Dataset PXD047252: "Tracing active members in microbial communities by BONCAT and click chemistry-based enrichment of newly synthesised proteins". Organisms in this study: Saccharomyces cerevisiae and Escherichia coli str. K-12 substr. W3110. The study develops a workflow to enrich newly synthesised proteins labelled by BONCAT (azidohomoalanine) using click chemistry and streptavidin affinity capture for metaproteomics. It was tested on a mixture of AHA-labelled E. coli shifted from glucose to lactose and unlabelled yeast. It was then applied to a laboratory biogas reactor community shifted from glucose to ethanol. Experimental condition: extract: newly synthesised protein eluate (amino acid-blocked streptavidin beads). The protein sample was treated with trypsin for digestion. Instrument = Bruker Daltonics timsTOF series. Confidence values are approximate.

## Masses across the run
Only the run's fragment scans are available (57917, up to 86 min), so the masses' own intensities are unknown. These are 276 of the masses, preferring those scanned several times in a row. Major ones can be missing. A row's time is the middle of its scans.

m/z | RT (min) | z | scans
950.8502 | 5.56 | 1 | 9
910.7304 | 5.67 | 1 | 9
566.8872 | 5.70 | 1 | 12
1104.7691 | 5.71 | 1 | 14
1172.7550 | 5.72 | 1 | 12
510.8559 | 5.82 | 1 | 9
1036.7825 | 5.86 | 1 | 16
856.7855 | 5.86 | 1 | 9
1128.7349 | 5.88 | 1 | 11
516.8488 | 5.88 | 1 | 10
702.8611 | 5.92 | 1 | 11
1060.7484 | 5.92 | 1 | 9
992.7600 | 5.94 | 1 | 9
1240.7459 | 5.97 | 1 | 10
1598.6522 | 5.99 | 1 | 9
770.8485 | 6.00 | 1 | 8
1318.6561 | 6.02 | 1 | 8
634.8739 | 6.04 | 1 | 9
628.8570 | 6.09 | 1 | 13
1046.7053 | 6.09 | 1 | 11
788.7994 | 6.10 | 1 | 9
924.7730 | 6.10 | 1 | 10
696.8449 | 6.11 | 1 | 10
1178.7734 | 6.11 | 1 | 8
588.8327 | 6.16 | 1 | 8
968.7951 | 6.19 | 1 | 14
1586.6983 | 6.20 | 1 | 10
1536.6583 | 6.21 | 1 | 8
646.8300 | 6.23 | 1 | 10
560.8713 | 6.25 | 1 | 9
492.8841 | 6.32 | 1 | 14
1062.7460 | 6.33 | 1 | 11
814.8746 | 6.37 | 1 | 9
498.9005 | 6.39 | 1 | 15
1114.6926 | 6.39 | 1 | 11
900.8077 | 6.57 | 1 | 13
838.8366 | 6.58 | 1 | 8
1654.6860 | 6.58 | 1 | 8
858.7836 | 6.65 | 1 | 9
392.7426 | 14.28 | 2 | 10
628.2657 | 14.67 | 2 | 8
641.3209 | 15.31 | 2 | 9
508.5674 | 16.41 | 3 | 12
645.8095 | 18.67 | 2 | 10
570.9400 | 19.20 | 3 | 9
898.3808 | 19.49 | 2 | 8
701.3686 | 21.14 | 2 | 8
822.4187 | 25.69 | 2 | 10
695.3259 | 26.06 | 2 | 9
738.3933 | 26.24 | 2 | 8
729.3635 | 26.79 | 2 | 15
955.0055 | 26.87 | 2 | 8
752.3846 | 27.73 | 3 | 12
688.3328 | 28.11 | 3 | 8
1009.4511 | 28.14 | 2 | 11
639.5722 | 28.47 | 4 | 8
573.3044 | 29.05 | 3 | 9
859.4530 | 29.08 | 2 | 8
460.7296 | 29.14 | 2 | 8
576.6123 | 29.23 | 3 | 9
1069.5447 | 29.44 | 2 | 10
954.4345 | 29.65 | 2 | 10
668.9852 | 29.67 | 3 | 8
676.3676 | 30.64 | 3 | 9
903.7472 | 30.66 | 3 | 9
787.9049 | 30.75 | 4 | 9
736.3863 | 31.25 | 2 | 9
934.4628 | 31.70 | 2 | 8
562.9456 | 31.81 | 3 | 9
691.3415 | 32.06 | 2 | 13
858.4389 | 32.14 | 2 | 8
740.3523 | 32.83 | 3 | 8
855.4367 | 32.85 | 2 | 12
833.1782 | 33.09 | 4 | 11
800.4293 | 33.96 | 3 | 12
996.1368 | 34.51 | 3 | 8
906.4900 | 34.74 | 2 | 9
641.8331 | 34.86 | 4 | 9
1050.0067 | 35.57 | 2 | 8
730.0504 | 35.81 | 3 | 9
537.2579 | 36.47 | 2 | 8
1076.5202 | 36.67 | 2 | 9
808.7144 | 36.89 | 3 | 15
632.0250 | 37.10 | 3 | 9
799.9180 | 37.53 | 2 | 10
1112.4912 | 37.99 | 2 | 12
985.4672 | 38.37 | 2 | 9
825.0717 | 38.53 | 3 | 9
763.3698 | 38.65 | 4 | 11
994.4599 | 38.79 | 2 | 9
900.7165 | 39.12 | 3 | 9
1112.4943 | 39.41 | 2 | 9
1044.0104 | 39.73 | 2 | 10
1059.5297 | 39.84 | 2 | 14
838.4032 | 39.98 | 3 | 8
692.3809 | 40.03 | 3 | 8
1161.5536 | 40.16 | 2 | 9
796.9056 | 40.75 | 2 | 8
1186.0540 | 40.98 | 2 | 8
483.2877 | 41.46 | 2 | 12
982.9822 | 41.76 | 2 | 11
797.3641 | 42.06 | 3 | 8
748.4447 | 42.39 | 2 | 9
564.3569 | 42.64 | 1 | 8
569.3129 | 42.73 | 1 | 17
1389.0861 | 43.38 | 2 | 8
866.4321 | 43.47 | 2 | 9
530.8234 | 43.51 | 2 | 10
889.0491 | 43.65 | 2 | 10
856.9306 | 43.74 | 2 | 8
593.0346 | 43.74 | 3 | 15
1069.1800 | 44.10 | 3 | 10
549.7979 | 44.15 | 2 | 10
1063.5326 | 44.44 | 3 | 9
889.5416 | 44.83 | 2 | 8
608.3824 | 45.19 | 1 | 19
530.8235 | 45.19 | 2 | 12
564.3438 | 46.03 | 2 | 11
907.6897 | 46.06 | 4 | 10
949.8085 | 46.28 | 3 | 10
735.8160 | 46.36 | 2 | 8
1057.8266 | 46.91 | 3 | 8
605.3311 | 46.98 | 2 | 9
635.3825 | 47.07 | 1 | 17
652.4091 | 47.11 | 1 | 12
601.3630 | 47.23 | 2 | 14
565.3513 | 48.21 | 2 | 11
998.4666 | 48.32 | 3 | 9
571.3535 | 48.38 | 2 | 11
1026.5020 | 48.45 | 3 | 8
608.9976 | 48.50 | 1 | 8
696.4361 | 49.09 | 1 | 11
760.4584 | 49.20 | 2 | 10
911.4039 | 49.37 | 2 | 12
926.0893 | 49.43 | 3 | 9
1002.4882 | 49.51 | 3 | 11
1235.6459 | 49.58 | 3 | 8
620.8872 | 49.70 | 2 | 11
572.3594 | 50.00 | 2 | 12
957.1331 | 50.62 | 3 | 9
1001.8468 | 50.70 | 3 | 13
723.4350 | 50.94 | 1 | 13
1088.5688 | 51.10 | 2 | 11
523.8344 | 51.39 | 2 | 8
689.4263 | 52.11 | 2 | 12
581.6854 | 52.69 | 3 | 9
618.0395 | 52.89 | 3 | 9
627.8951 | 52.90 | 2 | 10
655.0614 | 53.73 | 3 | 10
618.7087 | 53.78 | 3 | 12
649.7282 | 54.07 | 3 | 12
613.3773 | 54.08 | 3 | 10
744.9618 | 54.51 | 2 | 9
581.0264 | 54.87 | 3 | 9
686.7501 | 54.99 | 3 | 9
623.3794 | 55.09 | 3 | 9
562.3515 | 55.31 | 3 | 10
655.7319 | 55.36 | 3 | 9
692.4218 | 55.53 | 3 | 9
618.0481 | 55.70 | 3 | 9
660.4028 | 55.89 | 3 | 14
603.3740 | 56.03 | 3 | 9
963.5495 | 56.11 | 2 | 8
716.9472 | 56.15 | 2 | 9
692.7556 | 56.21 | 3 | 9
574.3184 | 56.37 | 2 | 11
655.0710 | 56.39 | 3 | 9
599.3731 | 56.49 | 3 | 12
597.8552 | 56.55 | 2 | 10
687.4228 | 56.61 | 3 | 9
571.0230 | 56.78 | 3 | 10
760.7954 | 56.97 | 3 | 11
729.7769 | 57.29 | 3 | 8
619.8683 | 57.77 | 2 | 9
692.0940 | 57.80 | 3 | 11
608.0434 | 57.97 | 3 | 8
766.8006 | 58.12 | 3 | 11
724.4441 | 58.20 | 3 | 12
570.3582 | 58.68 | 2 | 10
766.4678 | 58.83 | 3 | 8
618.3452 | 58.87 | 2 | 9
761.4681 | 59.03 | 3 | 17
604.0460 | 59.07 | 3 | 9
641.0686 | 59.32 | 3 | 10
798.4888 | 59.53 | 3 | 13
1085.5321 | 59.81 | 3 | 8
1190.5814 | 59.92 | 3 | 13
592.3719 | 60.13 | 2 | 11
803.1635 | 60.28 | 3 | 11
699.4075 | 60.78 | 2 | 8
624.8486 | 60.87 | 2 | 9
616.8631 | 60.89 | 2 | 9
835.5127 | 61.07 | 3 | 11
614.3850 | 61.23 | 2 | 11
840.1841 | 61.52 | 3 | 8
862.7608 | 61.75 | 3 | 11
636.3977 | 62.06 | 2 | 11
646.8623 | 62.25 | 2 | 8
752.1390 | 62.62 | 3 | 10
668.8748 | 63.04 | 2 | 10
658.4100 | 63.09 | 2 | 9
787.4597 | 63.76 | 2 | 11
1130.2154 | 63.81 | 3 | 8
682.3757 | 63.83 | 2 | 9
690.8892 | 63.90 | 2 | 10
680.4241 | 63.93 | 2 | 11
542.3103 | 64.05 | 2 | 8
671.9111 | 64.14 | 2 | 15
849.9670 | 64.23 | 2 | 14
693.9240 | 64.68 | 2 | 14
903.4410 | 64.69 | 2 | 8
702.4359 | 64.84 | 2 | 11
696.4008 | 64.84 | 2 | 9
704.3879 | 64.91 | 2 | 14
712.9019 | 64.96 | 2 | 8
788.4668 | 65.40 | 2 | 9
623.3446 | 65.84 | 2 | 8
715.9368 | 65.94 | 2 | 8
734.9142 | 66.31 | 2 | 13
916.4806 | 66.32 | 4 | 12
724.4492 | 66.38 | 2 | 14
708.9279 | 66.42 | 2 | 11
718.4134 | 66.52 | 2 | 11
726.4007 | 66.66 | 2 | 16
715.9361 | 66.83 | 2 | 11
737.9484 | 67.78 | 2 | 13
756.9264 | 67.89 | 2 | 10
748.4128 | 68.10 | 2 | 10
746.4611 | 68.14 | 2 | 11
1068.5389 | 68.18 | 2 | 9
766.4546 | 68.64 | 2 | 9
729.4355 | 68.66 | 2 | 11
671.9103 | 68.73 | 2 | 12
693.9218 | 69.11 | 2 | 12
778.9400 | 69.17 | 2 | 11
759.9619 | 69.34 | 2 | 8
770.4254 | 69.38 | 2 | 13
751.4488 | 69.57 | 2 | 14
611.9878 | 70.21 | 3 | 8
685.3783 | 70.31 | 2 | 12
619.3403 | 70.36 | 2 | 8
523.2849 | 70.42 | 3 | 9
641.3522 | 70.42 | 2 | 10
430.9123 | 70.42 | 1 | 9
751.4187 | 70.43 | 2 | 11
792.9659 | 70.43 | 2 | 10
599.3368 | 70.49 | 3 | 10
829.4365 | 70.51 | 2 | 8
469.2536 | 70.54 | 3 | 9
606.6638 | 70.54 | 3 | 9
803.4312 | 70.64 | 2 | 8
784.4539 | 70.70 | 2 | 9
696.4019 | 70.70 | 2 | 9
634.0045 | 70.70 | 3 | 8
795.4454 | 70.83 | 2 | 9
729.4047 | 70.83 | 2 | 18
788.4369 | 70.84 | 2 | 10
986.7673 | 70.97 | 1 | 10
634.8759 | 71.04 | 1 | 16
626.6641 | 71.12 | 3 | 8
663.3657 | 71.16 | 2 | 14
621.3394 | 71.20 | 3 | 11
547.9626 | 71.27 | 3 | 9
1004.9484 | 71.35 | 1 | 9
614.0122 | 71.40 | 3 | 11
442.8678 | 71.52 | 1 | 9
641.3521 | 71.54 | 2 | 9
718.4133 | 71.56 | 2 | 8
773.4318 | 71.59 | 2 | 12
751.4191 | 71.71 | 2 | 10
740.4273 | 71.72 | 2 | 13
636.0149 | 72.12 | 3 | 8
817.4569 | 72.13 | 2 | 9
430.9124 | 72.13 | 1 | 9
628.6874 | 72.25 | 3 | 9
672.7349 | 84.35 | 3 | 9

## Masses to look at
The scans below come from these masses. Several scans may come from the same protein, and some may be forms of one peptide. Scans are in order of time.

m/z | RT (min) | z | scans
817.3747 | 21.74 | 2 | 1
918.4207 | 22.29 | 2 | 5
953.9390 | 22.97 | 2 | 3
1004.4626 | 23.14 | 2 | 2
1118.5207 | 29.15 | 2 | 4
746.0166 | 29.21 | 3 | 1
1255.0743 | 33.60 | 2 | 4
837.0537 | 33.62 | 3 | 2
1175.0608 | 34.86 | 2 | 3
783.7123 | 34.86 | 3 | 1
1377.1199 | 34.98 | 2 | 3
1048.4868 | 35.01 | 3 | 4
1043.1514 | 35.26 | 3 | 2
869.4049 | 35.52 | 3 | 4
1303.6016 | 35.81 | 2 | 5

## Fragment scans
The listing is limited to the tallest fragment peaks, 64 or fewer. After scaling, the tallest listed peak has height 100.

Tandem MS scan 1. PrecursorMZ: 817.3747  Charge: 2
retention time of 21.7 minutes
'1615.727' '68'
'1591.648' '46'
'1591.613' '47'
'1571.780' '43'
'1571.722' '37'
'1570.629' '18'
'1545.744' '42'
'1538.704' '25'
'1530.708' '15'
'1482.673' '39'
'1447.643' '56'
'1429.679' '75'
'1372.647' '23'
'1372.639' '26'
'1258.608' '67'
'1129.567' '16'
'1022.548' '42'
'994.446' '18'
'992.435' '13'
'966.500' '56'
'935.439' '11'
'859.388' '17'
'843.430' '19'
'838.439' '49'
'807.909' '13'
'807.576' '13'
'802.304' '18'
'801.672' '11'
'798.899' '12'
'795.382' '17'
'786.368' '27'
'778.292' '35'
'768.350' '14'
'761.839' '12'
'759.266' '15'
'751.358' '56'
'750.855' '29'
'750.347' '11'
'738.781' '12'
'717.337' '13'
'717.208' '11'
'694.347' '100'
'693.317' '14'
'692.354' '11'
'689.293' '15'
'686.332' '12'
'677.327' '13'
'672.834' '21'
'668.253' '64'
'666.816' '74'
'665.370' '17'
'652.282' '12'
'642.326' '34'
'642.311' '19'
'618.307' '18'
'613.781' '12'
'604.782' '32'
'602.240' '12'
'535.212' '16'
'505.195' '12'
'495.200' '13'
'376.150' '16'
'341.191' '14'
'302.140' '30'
Matched peaks: 376.15 -> y5, 505.20 -> y6 +E, 668.25 -> y7 +Y, 992.44 -> y10 +PVQ, 666.82 -> y13++ +PSR, 1447.64 -> y14 +D, 302.14 -> b3 +SVD, 642.33 -> b6 +PSR, 838.44 -> b8 +PV, 966.50 -> b9 +Q, 1129.57 -> b10 +Y, 1258.61 -> b11 +E, 1372.65 -> b13 +GG, 1429.68 -> b14 +G, 750.86 -> b15++ +A, 778.29 -> y8-H2O, 1482.67 -> b15-H2O, 341.19 -> int PSR, 665.37 -> int PSRPVQ
Rank 1: SVDPSRPVQYEGGGAD [high, 99%]
Protein: Beta-galactosidase (lacZ, P00722)

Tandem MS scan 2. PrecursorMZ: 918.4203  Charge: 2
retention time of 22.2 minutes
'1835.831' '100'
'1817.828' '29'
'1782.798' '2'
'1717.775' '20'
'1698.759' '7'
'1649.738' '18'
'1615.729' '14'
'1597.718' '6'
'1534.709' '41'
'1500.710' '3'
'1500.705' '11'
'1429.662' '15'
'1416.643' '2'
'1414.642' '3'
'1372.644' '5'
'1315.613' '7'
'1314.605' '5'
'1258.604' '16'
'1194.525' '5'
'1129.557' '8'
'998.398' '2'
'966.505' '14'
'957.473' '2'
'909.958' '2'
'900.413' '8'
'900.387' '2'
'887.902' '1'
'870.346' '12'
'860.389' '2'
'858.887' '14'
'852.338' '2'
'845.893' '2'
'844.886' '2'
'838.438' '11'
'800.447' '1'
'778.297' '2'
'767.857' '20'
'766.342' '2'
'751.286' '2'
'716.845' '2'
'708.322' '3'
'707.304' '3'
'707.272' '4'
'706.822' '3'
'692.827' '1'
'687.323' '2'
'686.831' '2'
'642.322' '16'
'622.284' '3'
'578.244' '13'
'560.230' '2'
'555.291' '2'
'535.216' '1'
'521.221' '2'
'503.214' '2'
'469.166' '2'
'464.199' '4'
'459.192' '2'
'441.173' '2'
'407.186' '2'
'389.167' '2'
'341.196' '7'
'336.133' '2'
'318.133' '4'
Compared with scan 1, the neutral mass is about 202.09 Da heavier. Shared peaks include scan 1's b6, b8, b9, b10, b11, b13 and b14. Moved by the same mass, divided by the ion's charge: that scan's y5 to 578.24 (y7 here), y6 to 707.27 (y8 here), y7 to 870.35 (y9 here), y10 to 1194.53 (y12 here), y13++ to 767.86 (y15++ here).
Matched peaks: 464.20 -> y5, 521.22 -> y6 +G, 578.24 -> y7 +G, 707.27 -> y8 +E, 870.35 -> y9 +Y, 998.40 -> y10 +Q, 1194.53 -> y12 +PV, 1534.71 -> y15 +PSR, 767.86 -> y15++, 1649.74 -> y16 +D, 642.32 -> b6, 838.44 -> b8 +PV, 966.51 -> b9 +Q, 1129.56 -> b10 +Y, 1258.60 -> b11 +E, 1315.61 -> b12 +G, 1372.64 -> b13 +G, 686.83 -> b13++, 1429.66 -> b14 +G, 1500.71 -> b15 +A, 1615.73 -> b16 +D, 858.89 -> b17++ +T, 318.13 -> y3-H2O, 389.17 -> y4-H2O, 503.21 -> y6-H2O, 560.23 -> y7-H2O, 852.34 -> y9-H2O, 706.82 -> b14-NH3++, 1597.72 -> b16-H2O, 1698.76 -> b17-H2O, 1835.83 -> precursor
Rank 1: SVDPSRPVQYEGGGADTT [high, 99%]
Protein: Beta-galactosidase (lacZ, P00722)

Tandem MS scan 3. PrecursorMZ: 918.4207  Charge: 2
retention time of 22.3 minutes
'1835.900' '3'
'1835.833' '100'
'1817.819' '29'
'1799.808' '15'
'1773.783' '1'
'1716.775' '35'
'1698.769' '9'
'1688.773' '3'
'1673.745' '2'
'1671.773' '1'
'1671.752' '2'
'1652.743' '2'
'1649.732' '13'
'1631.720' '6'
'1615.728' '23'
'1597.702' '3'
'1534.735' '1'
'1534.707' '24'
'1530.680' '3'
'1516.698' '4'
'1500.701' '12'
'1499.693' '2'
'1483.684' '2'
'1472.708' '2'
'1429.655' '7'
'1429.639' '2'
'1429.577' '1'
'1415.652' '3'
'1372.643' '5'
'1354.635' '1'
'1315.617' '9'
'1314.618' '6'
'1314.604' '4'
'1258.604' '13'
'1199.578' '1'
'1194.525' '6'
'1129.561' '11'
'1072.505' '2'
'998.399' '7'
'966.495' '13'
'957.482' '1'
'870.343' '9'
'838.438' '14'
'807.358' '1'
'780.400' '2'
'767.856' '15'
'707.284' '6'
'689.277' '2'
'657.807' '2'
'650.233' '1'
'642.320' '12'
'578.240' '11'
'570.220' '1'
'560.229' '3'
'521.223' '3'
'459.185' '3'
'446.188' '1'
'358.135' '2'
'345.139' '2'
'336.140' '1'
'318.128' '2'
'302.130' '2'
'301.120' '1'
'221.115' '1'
The same precursor as scan 2 and at about the same time. The peaks in common include that scan's y7, y8, y9, y10, y12, y15, y15++ and y16.
Matched peaks: 221.12 -> y2 +TT, 336.14 -> y3 +D, 521.22 -> y6 +GGA, 578.24 -> y7 +G, 707.28 -> y8 +E, 870.34 -> y9 +Y, 998.40 -> y10 +Q, 1194.53 -> y12 +PV, 1534.71 -> y15 +PSR, 767.86 -> y15++, 1649.73 -> y16 +D, 302.13 -> b3 +SVD, 642.32 -> b6 +PSR, 838.44 -> b8 +PV, 966.50 -> b9 +Q, 1129.56 -> b10 +Y, 1258.60 -> b11 +E, 1315.62 -> b12 +G, 1372.64 -> b13 +G, 1429.66 -> b14 +G, 1500.70 -> b15 +A, 1615.73 -> b16 +D, 1716.78 -> b17 +T, 318.13 -> y3-H2O, 446.19 -> y5-H2O, 560.23 -> y7-H2O, 689.28 -> y8-H2O, 1516.70 -> y15-H2O, 1631.72 -> y16-H2O, 1354.64 -> b13-H2O, 1483.68 -> b15-NH3, 1597.70 -> b16-H2O, 1698.77 -> b17-H2O, 1472.71 -> a15, 1688.77 -> a17, 1835.83 -> precursor, 345.14 -> int GADT
Rank 1: SVDPSRPVQYEGGGADTT [high, 99%]
Protein: Beta-galactosidase (lacZ, P00722)

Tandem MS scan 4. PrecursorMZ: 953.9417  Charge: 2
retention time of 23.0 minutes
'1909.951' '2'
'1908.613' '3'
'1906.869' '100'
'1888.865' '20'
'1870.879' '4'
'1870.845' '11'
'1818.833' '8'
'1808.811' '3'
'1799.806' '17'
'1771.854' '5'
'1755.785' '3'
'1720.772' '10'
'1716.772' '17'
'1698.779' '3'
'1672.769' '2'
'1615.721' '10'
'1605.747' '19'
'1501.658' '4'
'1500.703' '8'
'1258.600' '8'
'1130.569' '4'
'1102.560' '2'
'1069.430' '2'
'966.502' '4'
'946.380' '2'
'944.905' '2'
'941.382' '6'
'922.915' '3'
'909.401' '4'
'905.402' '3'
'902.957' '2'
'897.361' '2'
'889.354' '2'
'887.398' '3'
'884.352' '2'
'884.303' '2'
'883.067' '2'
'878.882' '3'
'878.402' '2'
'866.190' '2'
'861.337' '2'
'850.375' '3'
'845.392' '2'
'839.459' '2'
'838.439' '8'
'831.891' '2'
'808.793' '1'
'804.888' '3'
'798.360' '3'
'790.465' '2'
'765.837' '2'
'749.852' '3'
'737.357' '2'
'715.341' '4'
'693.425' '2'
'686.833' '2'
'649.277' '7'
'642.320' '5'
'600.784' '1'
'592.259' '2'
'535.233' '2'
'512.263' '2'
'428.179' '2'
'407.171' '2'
Compared with scan 3, the neutral mass is about 71.04 Da heavier. Recurring here: scan 3's b6, b8, b9, b11, b15, b16 and b17. Moved by the same mass: that scan's y3 to 407.17 (y4 here), y6 to 592.26 (y7 here), y7 to 649.28 (y8 here), y9 to 941.38 (y10 here), y10 to 1069.43 (y11 here).
Matched peaks: 407.17 -> y4, 535.23 -> y6 +GA, 592.26 -> y7 +G, 649.28 -> y8 +G, 941.38 -> y10 +YE, 1069.43 -> y11 +Q, 1605.75 -> y16, 1720.77 -> y17 +D, 642.32 -> b6, 838.44 -> b8 +PV, 966.50 -> b9 +Q, 1258.60 -> b11 +YE, 686.83 -> b13++ +GG, 715.34 -> b14++ +G, 1500.70 -> b15 +A, 1615.72 -> b16 +D, 1716.77 -> b17 +T, 909.40 -> b18++ +T, 1698.78 -> b17-H2O, 850.38 -> b17-NH3++, 1799.81 -> b18-H2O, 1906.87 -> precursor
Rank 1: SVDPSRPVQYEGGGADTTA [high, 99%]
Protein: Beta-galactosidase (lacZ, P00722)

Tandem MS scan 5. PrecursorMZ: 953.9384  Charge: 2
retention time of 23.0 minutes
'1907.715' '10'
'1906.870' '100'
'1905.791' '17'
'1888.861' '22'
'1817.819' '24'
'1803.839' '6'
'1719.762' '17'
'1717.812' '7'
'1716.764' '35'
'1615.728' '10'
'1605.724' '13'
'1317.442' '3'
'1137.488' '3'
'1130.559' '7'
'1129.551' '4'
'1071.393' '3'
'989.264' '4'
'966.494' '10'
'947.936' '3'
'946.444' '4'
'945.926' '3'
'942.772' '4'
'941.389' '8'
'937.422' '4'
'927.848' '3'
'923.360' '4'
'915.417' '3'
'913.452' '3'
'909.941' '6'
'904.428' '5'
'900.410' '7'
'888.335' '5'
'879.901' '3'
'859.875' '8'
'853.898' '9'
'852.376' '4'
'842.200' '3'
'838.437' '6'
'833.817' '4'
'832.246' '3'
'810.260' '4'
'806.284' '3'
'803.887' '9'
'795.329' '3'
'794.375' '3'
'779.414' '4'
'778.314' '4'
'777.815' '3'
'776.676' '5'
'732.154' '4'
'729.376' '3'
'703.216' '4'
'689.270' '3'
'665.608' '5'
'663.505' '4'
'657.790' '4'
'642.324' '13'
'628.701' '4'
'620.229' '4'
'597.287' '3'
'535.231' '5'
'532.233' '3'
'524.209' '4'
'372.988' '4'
Same precursor as scan 4 and at about the same time. Shared peaks include scan 4's b6, b8, b9, b16, b17, y6, y10 and y16.
Matched peaks: 535.23 -> y6, 778.31 -> y9 +EGG, 941.39 -> y10 +Y, 1605.72 -> y16, 642.32 -> b6, 838.44 -> b8 +PV, 966.49 -> b9 +Q, 1129.55 -> b10 +Y, 1615.73 -> b16, 1716.76 -> b17 +T, 1817.82 -> b18 +T, 923.36 -> y10-H2O, 794.38 -> y16-H2O++, 852.38 -> y17-NH3++, 900.41 -> b18-H2O++, 1906.87 -> precursor
Rank 1: SVDPSRPVQYEGGGADTTA [high, 99%]
Protein: Beta-galactosidase (lacZ, P00722)

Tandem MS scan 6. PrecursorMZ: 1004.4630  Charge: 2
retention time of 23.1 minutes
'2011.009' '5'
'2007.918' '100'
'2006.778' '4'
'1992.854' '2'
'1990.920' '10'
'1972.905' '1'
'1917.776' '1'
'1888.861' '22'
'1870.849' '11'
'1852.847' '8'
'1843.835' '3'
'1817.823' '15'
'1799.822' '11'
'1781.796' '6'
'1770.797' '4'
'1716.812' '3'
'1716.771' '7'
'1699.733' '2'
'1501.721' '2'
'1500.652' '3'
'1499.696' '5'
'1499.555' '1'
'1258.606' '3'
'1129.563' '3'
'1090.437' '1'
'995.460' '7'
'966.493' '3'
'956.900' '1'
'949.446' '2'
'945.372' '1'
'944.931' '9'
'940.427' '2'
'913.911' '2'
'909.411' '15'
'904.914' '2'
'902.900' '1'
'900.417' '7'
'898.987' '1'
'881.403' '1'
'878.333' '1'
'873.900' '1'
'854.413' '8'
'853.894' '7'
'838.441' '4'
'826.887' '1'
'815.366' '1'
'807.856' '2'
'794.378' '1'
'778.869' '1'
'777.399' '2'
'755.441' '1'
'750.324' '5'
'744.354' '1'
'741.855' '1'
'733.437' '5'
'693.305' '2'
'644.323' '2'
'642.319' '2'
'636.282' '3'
Relative to scan 4, this peptide measures about 101.04 Da heavier. Shared peaks include scan 4's b6, b8, b9, b11, b17 and b18++. Moved by the same mass: scan 4's y6 to 636.28 (y7 here), y7 to 693.31 (y8 here), y8 to 750.32 (y9 here).
Matched peaks: 636.28 -> y7, 693.31 -> y8 +G, 750.32 -> y9 +G, 853.89 -> y17++, 642.32 -> b6, 838.44 -> b8 +PV, 966.49 -> b9 +Q, 1129.56 -> b10 +Y, 1258.61 -> b11 +E, 1716.77 -> b17, 1817.82 -> b18 +T, 909.41 -> b18++, 1888.86 -> b19 +A, 944.93 -> b19++, 902.90 -> y18-NH3++, 741.86 -> b15-H2O++, 1699.73 -> b17-NH3, 1799.82 -> b18-H2O, 900.42 -> b18-H2O++, 1870.85 -> b19-H2O, 995.46 -> precursor-H2O++, 2007.92 -> precursor
Rank 1: SVDPSRPVQYEGGGADTTAT [high, 99%]
Protein: Beta-galactosidase (lacZ, P00722)

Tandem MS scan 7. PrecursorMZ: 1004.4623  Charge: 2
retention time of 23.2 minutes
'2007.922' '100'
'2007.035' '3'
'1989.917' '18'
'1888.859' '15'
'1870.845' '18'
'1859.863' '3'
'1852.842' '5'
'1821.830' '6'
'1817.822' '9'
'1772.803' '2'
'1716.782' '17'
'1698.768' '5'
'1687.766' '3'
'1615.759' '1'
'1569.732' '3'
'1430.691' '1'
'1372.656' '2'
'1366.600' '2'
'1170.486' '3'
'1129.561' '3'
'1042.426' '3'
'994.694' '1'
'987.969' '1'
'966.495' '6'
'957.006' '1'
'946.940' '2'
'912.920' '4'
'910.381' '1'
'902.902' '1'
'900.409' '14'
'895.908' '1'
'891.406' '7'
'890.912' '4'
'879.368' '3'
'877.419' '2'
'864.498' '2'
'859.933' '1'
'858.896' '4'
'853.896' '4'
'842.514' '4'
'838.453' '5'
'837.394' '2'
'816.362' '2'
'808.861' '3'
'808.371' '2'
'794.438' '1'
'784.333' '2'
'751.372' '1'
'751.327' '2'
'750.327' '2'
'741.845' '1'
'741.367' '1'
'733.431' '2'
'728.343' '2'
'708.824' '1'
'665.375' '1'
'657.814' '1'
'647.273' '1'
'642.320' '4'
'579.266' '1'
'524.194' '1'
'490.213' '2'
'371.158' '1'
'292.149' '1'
The same precursor as scan 6 and at about the same time. Shared peaks include scan 6's b8, b9, b10, b17, b18, b19, y9 and y17++.
Matched peaks: 292.15 -> y3 +TAT, 579.27 -> y6 +ADT, 750.33 -> y9 +GGG, 879.37 -> y10 +E, 1042.43 -> y11 +Y, 1170.49 -> y12 +Q, 1366.60 -> y14 +PV, 853.90 -> y17++ +PSR, 1821.83 -> y18 +D, 642.32 -> b6, 838.45 -> b8 +PV, 966.50 -> b9 +Q, 1129.56 -> b10 +Y, 1372.66 -> b13 +EGG, 1615.76 -> b16 +GAD, 808.37 -> b16++, 1716.78 -> b17 +T, 858.90 -> b17++, 1817.82 -> b18 +T, 1888.86 -> b19 +A, 490.21 -> y5-H2O, 902.90 -> y18-NH3++, 741.85 -> b15-H2O++, 1698.77 -> b17-H2O, 900.41 -> b18-H2O++, 1870.85 -> b19-H2O, 2007.92 -> precursor, 665.38 -> int PSRPVQ
Rank 1: SVDPSRPVQYEGGGADTTAT [high, 99%]
Protein: Beta-galactosidase (lacZ, P00722)

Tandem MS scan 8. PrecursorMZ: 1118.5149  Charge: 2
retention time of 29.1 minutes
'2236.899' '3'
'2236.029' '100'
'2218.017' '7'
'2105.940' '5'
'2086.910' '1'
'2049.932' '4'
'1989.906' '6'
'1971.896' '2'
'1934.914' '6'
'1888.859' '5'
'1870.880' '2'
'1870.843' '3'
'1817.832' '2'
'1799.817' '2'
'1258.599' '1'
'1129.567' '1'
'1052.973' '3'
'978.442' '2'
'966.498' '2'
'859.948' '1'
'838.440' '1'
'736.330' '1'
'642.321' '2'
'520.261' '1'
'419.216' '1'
Compared with scan 6, the neutral mass is about 228.10 Da heavier. Recurring here: that scan's b6, b8, b9, b10, b11, b18 and b19. Moved by the same mass: that scan's y9 to 978.44 (y11 here).
Matched peaks: 419.22 -> y4, 520.26 -> y5 +T, 736.33 -> y7 +DT, 978.44 -> y11, 1934.91 -> y19, 2049.93 -> y20 +D, 642.32 -> b6, 838.44 -> b8 +PV, 966.50 -> b9 +Q, 1129.57 -> b10 +Y, 1258.60 -> b11 +E, 1817.83 -> b18, 1888.86 -> b19 +A, 1989.91 -> b20 +T, 1052.97 -> b21++ +D, 1799.82 -> b18-H2O, 1870.84 -> b19-H2O, 1971.90 -> b20-H2O, 2086.91 -> b21-H2O, 2236.03 -> precursor
Rank 1: SVDPSRPVQYEGGGADTTATDI [high, 99%]
Protein: Beta-galactosidase (lacZ, P00722)

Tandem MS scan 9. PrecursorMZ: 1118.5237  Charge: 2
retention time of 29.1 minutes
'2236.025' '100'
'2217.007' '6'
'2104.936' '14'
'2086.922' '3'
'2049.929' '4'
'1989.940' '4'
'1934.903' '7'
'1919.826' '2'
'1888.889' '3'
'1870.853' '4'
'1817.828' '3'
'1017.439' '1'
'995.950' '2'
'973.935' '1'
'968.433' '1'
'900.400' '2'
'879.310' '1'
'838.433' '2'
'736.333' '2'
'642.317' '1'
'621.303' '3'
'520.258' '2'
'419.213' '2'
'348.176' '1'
Same precursor as scan 8 and at about the same time. The peaks in common include scan 8's b6, b8, b18, y4, y5, y7, y19 and y20.
Matched peaks: 348.18 -> y3 +TDI, 419.21 -> y4 +A, 520.26 -> y5 +T, 621.30 -> y6 +T, 736.33 -> y7 +D, 1934.90 -> y19, 2049.93 -> y20 +D, 642.32 -> b6, 838.43 -> b8 +PV, 1817.83 -> b18, 2104.94 -> b21 +ATD, 900.40 -> b18-H2O++, 1870.85 -> b19-H2O, 2086.92 -> b21-H2O, 2236.03 -> precursor
Rank 1: SVDPSRPVQYEGGGADTTATDI [high, 99%]
Protein: Beta-galactosidase (lacZ, P00722)

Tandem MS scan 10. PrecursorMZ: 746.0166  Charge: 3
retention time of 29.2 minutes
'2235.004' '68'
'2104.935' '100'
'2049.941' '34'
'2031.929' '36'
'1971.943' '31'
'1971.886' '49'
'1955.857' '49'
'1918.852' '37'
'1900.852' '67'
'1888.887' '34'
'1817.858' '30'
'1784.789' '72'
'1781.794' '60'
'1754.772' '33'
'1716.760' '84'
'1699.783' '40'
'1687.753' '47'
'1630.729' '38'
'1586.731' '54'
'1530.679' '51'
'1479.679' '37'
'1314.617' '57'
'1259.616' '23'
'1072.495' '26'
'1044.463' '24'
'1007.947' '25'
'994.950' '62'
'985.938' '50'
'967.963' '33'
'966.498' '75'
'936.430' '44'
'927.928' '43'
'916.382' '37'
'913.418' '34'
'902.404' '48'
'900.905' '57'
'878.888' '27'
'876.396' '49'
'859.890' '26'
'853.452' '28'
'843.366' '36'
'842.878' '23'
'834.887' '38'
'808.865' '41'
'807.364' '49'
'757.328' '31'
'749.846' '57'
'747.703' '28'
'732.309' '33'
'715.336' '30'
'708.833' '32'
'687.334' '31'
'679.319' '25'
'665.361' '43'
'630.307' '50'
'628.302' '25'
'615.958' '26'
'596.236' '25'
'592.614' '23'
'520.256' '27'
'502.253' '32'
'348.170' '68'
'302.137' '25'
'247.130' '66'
The same neutral mass as scan 9, at another charge and at about the same time. Recurring here: that scan's b18, b21, y3, y5 and y20.
Matched peaks: 247.13 -> y2 +DI, 348.17 -> y3 +T, 520.26 -> y5 +TA, 807.36 -> y8 +ADT, 967.96 -> y19++, 2049.94 -> y20 +D, 302.14 -> b3 +SVD, 966.50 -> b9, 715.34 -> b14++, 1716.76 -> b17 +ADT, 1817.86 -> b18 +T, 1888.89 -> b19 +A, 2104.94 -> b21 +TD, 502.25 -> y5-H2O, 1479.68 -> y15-H2O, 2031.93 -> y20-H2O, 1699.78 -> b17-NH3, 900.91 -> b18-NH3++, 936.43 -> b19-NH3++, 1971.89 -> b20-H2O, 1044.46 -> b21-NH3++
Rank 1: SVDPSRPVQYEGGGADTTATDI [medium, 75%]
Protein: Beta-galactosidase (lacZ, P00722), if the peptide is right

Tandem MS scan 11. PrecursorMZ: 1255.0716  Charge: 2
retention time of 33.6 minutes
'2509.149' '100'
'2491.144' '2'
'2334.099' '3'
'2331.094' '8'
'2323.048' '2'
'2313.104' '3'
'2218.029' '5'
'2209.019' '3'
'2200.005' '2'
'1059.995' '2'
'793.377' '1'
Against scan 7, the neutral mass is about 501.22 Da heavier. Moved by the same mass: scan 7's b17 to 2218.03 (b22 here), y3 to 793.38 (y7 here), y18 to 2323.05 (y22 here).
Matched peaks: 793.38 -> y7, 2323.05 -> y22, 2218.03 -> b22, 2331.09 -> b23 +I, 2200.01 -> b22-H2O, 2313.10 -> b23-H2O, 2509.15 -> precursor
Rank 1: SVDPSRPVQYEGGGADTTATDIIC[Carbamidomethyl] [low, 60%]
Protein: Beta-galactosidase (lacZ, P00722), if the peptide is right

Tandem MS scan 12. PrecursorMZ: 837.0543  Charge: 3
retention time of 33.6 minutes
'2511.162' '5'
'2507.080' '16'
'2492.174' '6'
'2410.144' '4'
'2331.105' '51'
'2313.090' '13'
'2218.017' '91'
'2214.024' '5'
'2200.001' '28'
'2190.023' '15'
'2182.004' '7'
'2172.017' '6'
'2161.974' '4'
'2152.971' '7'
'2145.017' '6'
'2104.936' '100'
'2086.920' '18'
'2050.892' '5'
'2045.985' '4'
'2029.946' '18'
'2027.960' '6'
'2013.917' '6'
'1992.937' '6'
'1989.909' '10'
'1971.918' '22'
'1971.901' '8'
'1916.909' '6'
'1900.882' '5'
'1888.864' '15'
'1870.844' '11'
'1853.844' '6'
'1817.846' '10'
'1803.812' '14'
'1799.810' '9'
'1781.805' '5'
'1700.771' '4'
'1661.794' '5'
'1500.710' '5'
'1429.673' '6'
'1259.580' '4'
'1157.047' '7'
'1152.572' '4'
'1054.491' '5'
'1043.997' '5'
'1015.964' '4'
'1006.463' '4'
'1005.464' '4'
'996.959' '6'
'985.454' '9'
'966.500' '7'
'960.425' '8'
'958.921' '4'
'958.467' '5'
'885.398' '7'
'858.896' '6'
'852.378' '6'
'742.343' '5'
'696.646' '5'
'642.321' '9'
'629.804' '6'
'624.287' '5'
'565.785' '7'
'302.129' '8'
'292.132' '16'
Relative to scan 9, this peptide measures about 273.11 Da heavier. Shared peaks include scan 9's b6, b18 and b21.
Matched peaks: 292.13 -> y2 +IC[Carbamidomethyl], 302.13 -> b3 +SVD, 642.32 -> b6 +PSR, 966.50 -> b9 +PVQ, 629.80 -> b11++ +YE, 1429.67 -> b14 +GGG, 1500.71 -> b15 +A, 858.90 -> b17++ +DT, 1817.85 -> b18 +T, 1888.86 -> b19 +A, 1989.91 -> b20 +T, 2104.94 -> b21 +D, 2218.02 -> b22 +I, 2331.11 -> b23 +I, 2190.02 -> y21-H2O, 742.34 -> b15-NH3++, 1799.81 -> b18-H2O, 1870.84 -> b19-H2O, 1971.90 -> b20-H2O, 2086.92 -> b21-H2O, 2200.00 -> b22-H2O, 2313.09 -> b23-H2O, 1157.05 -> b23-H2O++
Rank 1: SVDPSRPVQYEGGGADTTATDIIC[Carbamidomethyl] [high, 99%]
Protein: Beta-galactosidase (lacZ, P00722)

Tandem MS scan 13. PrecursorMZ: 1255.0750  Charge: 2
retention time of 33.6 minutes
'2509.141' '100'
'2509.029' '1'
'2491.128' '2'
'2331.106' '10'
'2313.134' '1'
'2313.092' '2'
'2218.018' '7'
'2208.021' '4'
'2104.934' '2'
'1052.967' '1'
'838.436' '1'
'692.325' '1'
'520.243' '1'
Same neutral mass as scan 12, at another charge and at about the same time. Recurring here: scan 12's b21, b22 and b23.
Matched peaks: 520.24 -> y4, 692.33 -> y6 +AT, 2208.02 -> y21, 838.44 -> b8, 2104.93 -> b21, 1052.97 -> b21++, 2218.02 -> b22 +I, 2331.11 -> b23 +I, 2313.09 -> b23-H2O, 2509.14 -> precursor
Rank 1: SVDPSRPVQYEGGGADTTATDIIC[Carbamidomethyl] [fairly high, 90%]
Protein: Beta-galactosidase (lacZ, P00722)

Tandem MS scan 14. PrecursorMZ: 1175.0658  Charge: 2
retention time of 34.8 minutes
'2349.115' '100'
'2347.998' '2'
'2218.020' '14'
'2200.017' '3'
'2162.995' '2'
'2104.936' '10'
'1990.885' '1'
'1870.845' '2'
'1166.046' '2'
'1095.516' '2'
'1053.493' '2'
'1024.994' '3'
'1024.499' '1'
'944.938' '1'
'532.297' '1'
Relative to scan 13, this peptide measures about 160.02 Da lighter. Recurring here: scan 13's b21 and b22. Shifted by that mass: that scan's y6 to 532.30 (y5 here).
Matched peaks: 532.30 -> y5, 1024.50 -> y20++, 944.94 -> b19++, 2104.94 -> b21 +TD, 2218.02 -> b22 +I, 1870.85 -> b19-H2O, 2200.02 -> b22-H2O, 1166.05 -> precursor-H2O++, 2349.12 -> precursor
Rank 1: SVDPSRPVQYEGGGADTTATDII [fairly high, 90%]
Protein: Beta-galactosidase (lacZ, P00722)

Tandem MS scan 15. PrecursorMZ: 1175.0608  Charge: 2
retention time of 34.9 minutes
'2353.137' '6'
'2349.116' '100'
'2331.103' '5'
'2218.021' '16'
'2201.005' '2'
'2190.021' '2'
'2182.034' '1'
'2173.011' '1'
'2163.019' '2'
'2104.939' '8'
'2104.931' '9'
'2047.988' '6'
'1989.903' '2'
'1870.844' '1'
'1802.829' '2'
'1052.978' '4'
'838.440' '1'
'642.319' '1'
Relative to scan 9, this peptide measures about 113.07 Da heavier. Shared peaks include scan 9's b6, b8 and b21. Moved by the same mass: that scan's y19 to 2047.99 (y20 here), y20 to 2163.02 (y21 here).
Matched peaks: 2047.99 -> y20, 2163.02 -> y21 +D, 642.32 -> b6, 838.44 -> b8 +PV, 1989.90 -> b20, 2104.94 -> b21 +D, 1052.98 -> b21++, 2218.02 -> b22 +I, 1870.84 -> b19-H2O, 2201.01 -> b22-NH3, 2190.02 -> a22, 2349.12 -> precursor
Rank 1: SVDPSRPVQYEGGGADTTATDII [fairly high, 90%]
Protein: Beta-galactosidase (lacZ, P00722)

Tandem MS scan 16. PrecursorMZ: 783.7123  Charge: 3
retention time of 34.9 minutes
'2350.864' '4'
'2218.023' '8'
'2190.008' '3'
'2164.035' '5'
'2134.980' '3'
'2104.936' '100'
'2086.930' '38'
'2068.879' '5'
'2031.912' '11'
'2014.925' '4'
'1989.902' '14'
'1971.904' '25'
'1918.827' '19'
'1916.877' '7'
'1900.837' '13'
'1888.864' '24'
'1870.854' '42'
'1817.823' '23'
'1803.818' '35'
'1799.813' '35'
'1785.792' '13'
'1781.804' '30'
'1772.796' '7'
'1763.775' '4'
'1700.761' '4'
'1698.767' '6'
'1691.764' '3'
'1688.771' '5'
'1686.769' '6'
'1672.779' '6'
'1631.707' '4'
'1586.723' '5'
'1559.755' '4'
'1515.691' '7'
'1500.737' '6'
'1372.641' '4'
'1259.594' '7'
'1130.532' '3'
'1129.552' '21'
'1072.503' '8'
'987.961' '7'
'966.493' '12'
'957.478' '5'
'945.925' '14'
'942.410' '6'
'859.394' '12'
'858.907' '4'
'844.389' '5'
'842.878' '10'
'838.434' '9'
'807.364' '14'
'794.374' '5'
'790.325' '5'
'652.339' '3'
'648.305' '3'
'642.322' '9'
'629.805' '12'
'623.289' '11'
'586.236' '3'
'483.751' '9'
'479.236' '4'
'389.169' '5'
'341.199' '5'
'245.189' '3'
The same neutral mass as scan 15, at another charge and at about the same time. The peaks in common include scan 15's b6, b8, b20, b21 and b22.
Matched peaks: 245.19 -> y2 +II, 642.32 -> b6, 838.43 -> b8 +PV, 966.49 -> b9 +Q, 483.75 -> b9++, 1129.55 -> b10 +Y, 629.81 -> b11++ +E, 1372.64 -> b13 +GG, 1500.74 -> b15 +GA, 858.91 -> b17++ +DT, 1817.82 -> b18 +T, 1888.86 -> b19 +A, 1989.90 -> b20 +T, 2104.94 -> b21 +D, 2218.02 -> b22 +I, 1698.77 -> b17-H2O, 1799.81 -> b18-H2O, 1870.85 -> b19-H2O, 1971.90 -> b20-H2O, 2086.93 -> b21-H2O, 389.17 -> int ADTT
Rank 1: SVDPSRPVQYEGGGADTTATDII [high, 99%]
Protein: Beta-galactosidase (lacZ, P00722)

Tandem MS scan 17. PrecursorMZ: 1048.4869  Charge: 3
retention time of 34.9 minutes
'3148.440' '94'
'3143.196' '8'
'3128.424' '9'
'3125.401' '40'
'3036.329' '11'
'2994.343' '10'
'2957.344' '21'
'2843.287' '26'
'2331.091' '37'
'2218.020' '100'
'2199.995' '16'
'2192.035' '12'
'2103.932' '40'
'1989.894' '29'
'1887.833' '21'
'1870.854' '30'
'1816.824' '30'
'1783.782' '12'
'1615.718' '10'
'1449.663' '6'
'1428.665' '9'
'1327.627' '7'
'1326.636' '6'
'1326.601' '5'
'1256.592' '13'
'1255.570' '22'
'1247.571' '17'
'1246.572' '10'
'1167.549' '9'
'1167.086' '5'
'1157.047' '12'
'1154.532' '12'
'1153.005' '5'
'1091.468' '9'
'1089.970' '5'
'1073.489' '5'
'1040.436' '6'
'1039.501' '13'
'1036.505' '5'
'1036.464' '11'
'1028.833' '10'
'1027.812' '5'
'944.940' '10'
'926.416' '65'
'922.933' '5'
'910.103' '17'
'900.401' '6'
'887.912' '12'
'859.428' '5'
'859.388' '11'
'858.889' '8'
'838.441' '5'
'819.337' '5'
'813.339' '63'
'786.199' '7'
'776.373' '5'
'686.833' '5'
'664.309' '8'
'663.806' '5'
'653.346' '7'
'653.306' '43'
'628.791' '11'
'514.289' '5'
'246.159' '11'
Relative to scan 12, this peptide measures about 634.30 Da heavier. The peaks in common include that scan's b17++, b20, b22 and b23. Moved by the same mass: scan 12's y2 to 926.42 (y7 here).
Matched peaks: 246.16 -> y2 +AR, 653.31 -> y5 +PM[Oxidation]Y, 813.34 -> y6 +C[Carbamidomethyl], 926.42 -> y7 +I, 1039.50 -> y8 +I, 1154.53 -> y9 +D, 1255.57 -> y10 +T, 1326.60 -> y11 +A, 663.81 -> y11++, 2957.34 -> y27, 838.44 -> b8, 686.83 -> b13++, 1615.72 -> b16 +GAD, 858.89 -> b17++ +T, 944.94 -> b19++ +TA, 1989.89 -> b20 +T, 2218.02 -> b22 +DI, 2331.09 -> b23 +I, 1449.66 -> b27++, 900.40 -> b18-H2O++, 1870.85 -> b19-H2O, 2200.00 -> b22-H2O, 1157.05 -> b23-H2O++, 859.39 -> b17++ isotope
Rank 1: SVDPSRPVQYEGGGADTTATDIIC[Carbamidomethyl]PM[Oxidation]YAR [fairly high, 90%]
Protein: Beta-galactosidase (lacZ, P00722)

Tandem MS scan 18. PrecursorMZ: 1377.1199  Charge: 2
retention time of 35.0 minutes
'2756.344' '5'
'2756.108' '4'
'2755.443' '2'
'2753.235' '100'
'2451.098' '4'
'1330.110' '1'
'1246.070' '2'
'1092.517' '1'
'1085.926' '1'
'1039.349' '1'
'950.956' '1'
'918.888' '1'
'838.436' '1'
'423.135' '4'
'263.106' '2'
Matched peaks: 263.11 -> y2 +PM[Oxidation], 423.14 -> y3 +C[Carbamidomethyl], 838.44 -> b8, 1246.07 -> b24++, 2753.24 -> precursor
Rank 1: SVDPSRPVQYEGGGADTTATDIIC[Carbamidomethyl]PM[Oxidation] [low, 60%]
Protein: Beta-galactosidase (lacZ, P00722), if the peptide is right

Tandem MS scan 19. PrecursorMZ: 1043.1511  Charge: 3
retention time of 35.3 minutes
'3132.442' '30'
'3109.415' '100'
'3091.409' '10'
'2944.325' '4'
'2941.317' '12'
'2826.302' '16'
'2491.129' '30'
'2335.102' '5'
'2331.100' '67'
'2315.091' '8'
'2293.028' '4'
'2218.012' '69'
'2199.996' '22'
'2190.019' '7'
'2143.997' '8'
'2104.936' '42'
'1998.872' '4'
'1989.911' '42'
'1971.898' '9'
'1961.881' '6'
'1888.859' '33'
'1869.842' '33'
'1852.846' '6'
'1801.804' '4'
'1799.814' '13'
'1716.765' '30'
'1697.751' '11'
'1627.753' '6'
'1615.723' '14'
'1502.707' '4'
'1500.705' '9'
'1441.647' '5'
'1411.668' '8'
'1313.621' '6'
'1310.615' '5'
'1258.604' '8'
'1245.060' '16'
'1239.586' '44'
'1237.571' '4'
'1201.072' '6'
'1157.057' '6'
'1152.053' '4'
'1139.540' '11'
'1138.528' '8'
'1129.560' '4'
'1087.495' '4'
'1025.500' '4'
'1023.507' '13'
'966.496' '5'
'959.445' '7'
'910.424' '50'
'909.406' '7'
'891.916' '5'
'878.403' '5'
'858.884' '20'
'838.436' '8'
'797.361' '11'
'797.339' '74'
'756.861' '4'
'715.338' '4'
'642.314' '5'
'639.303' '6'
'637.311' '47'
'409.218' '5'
Relative to scan 17, the neutral mass is about 16.01 Da lighter. Shared peaks include scan 17's b8, b16, b17++, b20, b22 and b23. Shifted by that mass, divided by the ion's charge: that scan's b27++ to 1441.65, y5 to 637.31, y6 to 797.34, y7 to 910.42, y8 to 1023.51.
Matched peaks: 409.22 -> y3 +YAR, 637.31 -> y5 +PM, 797.34 -> y6 +C[Carbamidomethyl], 910.42 -> y7 +I, 1023.51 -> y8 +I, 1138.53 -> y9 +D, 1239.59 -> y10 +T, 1310.62 -> y11 +A, 1411.67 -> y12 +T, 756.86 -> y13++ +T, 1627.75 -> y14 +D, 878.40 -> y16++ +GA, 1869.84 -> y18 +GG, 1998.87 -> y19 +E, 2826.30 -> y26, 2941.32 -> y27 +D, 642.31 -> b6, 838.44 -> b8 +PV, 966.50 -> b9 +Q, 1129.56 -> b10 +Y, 1258.60 -> b11 +E, 715.34 -> b14++ +GGG, 1500.71 -> b15 +A, 1615.72 -> b16 +D, 1716.77 -> b17 +T, 858.88 -> b17++, 909.41 -> b18++ +T, 1888.86 -> b19 +A, 1989.91 -> b20 +T, 2104.94 -> b21 +D, 2218.01 -> b22 +I, 2331.10 -> b23 +I, 2491.13 -> b24 +C[Carbamidomethyl], 1441.65 -> b27++ +PMY, 1799.81 -> b18-H2O, 1971.90 -> b20-H2O, 2200.00 -> b22-H2O, 1157.06 -> b23-H2O++, 1237.57 -> b24-NH3++, 2190.02 -> a22
Rank 1: SVDPSRPVQYEGGGADTTATDIIC[Carbamidomethyl]PMYAR [high, 99%]
Protein: Beta-galactosidase (lacZ, P00722)

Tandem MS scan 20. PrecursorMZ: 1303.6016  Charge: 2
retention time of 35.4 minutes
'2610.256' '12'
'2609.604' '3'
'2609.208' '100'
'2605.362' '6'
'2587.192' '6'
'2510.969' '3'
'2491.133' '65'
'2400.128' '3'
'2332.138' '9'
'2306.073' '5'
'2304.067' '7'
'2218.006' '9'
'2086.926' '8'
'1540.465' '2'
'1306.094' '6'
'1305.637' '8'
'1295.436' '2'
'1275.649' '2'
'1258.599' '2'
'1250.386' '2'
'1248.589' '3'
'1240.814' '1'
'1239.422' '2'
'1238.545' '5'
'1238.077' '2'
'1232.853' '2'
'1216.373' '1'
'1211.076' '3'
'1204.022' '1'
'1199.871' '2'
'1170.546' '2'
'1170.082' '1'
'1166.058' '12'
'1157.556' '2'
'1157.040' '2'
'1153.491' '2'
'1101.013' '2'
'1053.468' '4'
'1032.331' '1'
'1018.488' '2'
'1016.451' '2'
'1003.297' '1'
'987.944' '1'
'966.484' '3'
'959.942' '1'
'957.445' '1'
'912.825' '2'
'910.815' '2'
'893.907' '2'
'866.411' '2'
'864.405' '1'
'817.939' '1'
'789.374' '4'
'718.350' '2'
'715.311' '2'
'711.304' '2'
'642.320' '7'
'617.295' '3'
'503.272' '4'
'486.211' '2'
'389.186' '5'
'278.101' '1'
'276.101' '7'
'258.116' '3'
Relative to scan 12, the neutral mass is about 97.05 Da heavier. Recurring here: that scan's b6, b9 and b22. Moved by the same mass: scan 12's y2 to 389.19 (y3 here).
Matched peaks: 276.10 -> y2 +C[Carbamidomethyl]P, 389.19 -> y3 +I, 617.30 -> y5 +DI, 718.35 -> y6 +T, 789.37 -> y7 +A, 486.21 -> b5, 642.32 -> b6 +R, 966.48 -> b9 +PVQ, 1258.60 -> b11 +YE, 2218.01 -> b22, 1166.06 -> b23++ +I, 2491.13 -> b24 +C[Carbamidomethyl], 2086.93 -> b21-H2O, 1101.01 -> b22-NH3++, 1157.04 -> b23-H2O++, 1157.56 -> b23-NH3++
Rank 1: SVDPSRPVQYEGGGADTTATDIIC[Carbamidomethyl]P [fairly high, 90%]
Protein: Beta-galactosidase (lacZ, P00722)

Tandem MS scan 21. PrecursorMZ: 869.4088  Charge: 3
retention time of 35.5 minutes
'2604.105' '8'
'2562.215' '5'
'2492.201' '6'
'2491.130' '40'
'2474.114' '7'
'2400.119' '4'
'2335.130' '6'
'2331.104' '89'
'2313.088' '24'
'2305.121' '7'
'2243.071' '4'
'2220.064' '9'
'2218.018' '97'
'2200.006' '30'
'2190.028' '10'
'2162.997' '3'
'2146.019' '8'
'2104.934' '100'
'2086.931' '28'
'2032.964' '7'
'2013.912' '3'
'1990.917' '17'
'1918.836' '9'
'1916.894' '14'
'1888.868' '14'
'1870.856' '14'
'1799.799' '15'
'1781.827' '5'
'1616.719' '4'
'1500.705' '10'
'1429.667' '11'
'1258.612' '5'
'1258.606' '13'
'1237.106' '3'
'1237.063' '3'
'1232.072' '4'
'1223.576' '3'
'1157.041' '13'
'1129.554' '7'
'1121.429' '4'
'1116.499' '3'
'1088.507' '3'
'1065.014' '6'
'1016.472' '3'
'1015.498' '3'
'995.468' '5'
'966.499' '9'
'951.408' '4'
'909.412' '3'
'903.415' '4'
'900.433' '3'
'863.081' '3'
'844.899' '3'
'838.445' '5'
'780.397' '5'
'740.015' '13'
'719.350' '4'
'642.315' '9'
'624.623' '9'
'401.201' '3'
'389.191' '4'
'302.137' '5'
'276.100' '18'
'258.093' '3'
Same neutral mass as scan 20, at another charge and at about the same time. Shared peaks include scan 20's b6, b9, b11, b22, b24, y2 and y3.
Matched peaks: 276.10 -> y2 +C[Carbamidomethyl]P, 389.19 -> y3 +I, 302.14 -> b3 +SVD, 642.32 -> b6 +PSR, 838.45 -> b8 +PV, 966.50 -> b9 +Q, 1129.55 -> b10 +Y, 1258.61 -> b11 +E, 1429.67 -> b14 +GGG, 1500.71 -> b15 +A, 909.41 -> b18++ +DTT, 1888.87 -> b19 +A, 995.47 -> b20++ +T, 2104.93 -> b21 +D, 2218.02 -> b22 +I, 2331.10 -> b23 +I, 2491.13 -> b24 +C[Carbamidomethyl], 1088.51 -> y10-H2O, 2190.03 -> y21-H2O, 1799.80 -> b18-H2O, 1870.86 -> b19-H2O, 2086.93 -> b21-H2O, 2200.01 -> b22-H2O, 2313.09 -> b23-H2O, 1157.04 -> b23-H2O++, 2474.11 -> b24-NH3, 1237.06 -> b24-H2O++, 401.20 -> int ATDI
Rank 1: SVDPSRPVQYEGGGADTTATDIIC[Carbamidomethyl]P [high, 99%]
Protein: Beta-galactosidase (lacZ, P00722)

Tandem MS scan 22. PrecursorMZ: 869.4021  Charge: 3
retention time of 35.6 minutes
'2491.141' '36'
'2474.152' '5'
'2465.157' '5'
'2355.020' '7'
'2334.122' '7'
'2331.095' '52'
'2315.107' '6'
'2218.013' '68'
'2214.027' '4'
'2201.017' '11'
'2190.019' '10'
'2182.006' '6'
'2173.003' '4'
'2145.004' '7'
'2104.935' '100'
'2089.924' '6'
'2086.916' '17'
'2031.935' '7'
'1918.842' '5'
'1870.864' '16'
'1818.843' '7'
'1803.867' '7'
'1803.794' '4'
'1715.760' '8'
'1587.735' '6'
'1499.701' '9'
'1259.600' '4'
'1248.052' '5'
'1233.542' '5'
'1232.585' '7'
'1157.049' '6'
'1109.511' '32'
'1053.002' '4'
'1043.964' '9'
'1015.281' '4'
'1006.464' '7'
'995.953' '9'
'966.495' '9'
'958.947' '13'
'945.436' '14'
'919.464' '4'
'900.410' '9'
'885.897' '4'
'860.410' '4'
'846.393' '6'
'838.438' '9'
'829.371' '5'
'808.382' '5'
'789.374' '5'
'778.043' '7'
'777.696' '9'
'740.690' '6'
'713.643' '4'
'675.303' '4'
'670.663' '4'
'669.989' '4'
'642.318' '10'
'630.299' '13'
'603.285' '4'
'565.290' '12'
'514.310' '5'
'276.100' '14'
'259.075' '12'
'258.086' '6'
The same neutral mass as scan 20, at another charge and at about the same time. Shared peaks include scan 20's b6, b9, b22, b24, y2 and y7.
Matched peaks: 276.10 -> y2 +C[Carbamidomethyl]P, 789.37 -> y7, 642.32 -> b6, 838.44 -> b8 +PV, 966.50 -> b9 +Q, 2104.94 -> b21, 2218.01 -> b22 +I, 1109.51 -> b22++, 2331.10 -> b23 +I, 2491.14 -> b24 +C[Carbamidomethyl], 2190.02 -> y21-H2O, 900.41 -> b18-H2O++, 2086.92 -> b21-H2O, 1043.96 -> b21-H2O++, 1157.05 -> b23-H2O++
Rank 1: SVDPSRPVQYEGGGADTTATDIIC[Carbamidomethyl]P [fairly high, 90%]
Protein: Beta-galactosidase (lacZ, P00722)

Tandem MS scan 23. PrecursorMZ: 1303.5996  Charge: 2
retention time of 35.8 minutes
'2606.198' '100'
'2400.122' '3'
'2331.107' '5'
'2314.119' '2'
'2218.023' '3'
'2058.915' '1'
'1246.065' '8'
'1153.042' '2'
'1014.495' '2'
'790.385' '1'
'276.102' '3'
The same neutral mass as scan 22, at another charge and at about the same time. The peaks in common include scan 22's b22, b23 and y2.
Matched peaks: 276.10 -> y2 +C[Carbamidomethyl]P, 1153.04 -> y22++, 2218.02 -> b22, 2331.11 -> b23 +I, 1246.07 -> b24++ +C[Carbamidomethyl], 2606.20 -> precursor
Rank 1: SVDPSRPVQYEGGGADTTATDIIC[Carbamidomethyl]P [low, 60%]
Protein: Beta-galactosidase (lacZ, P00722), if the peptide is right

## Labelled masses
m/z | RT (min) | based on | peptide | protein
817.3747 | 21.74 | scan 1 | SVDPSRPVQYEGGGAD | lacZ
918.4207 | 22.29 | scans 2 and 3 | SVDPSRPVQYEGGGADTT | lacZ
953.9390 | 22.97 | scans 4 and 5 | SVDPSRPVQYEGGGADTTA | lacZ
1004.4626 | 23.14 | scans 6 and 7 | SVDPSRPVQYEGGGADTTAT | lacZ
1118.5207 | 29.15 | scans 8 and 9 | SVDPSRPVQYEGGGADTTATDI | lacZ
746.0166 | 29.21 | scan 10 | SVDPSRPVQYEGGGADTTATDI (uncertain) | lacZ, if the peptide is right
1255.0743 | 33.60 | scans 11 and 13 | SVDPSRPVQYEGGGADTTATDIIC[Carbamidomethyl] | lacZ
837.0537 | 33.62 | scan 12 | SVDPSRPVQYEGGGADTTATDIIC[Carbamidomethyl] | lacZ
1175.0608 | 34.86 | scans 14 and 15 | SVDPSRPVQYEGGGADTTATDII | lacZ
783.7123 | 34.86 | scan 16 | SVDPSRPVQYEGGGADTTATDII | lacZ
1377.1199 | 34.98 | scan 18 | SVDPSRPVQYEGGGADTTATDIIC[Carbamidomethyl]PM[Oxidation] (uncertain) | lacZ, if the peptide is right
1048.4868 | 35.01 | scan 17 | SVDPSRPVQYEGGGADTTATDIIC[Carbamidomethyl]PM[Oxidation]YAR | lacZ
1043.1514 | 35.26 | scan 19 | SVDPSRPVQYEGGGADTTATDIIC[Carbamidomethyl]PMYAR | lacZ
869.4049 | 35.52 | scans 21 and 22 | SVDPSRPVQYEGGGADTTATDIIC[Carbamidomethyl]P | lacZ
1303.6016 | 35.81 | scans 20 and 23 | SVDPSRPVQYEGGGADTTATDIIC[Carbamidomethyl]P | lacZ

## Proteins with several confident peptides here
- Scans 1, 2, 3, 4, 5, 6, 7, 8, 9, 12, 13, 14, 15, 16, 17, 19, 20, 21 and 22: 9 peptides of Beta-galactosidase (lacZ, P00722). These scans cover residues 478-506 of its 1024 residues. Scans 10, 11, 18 and 23 may belong here too.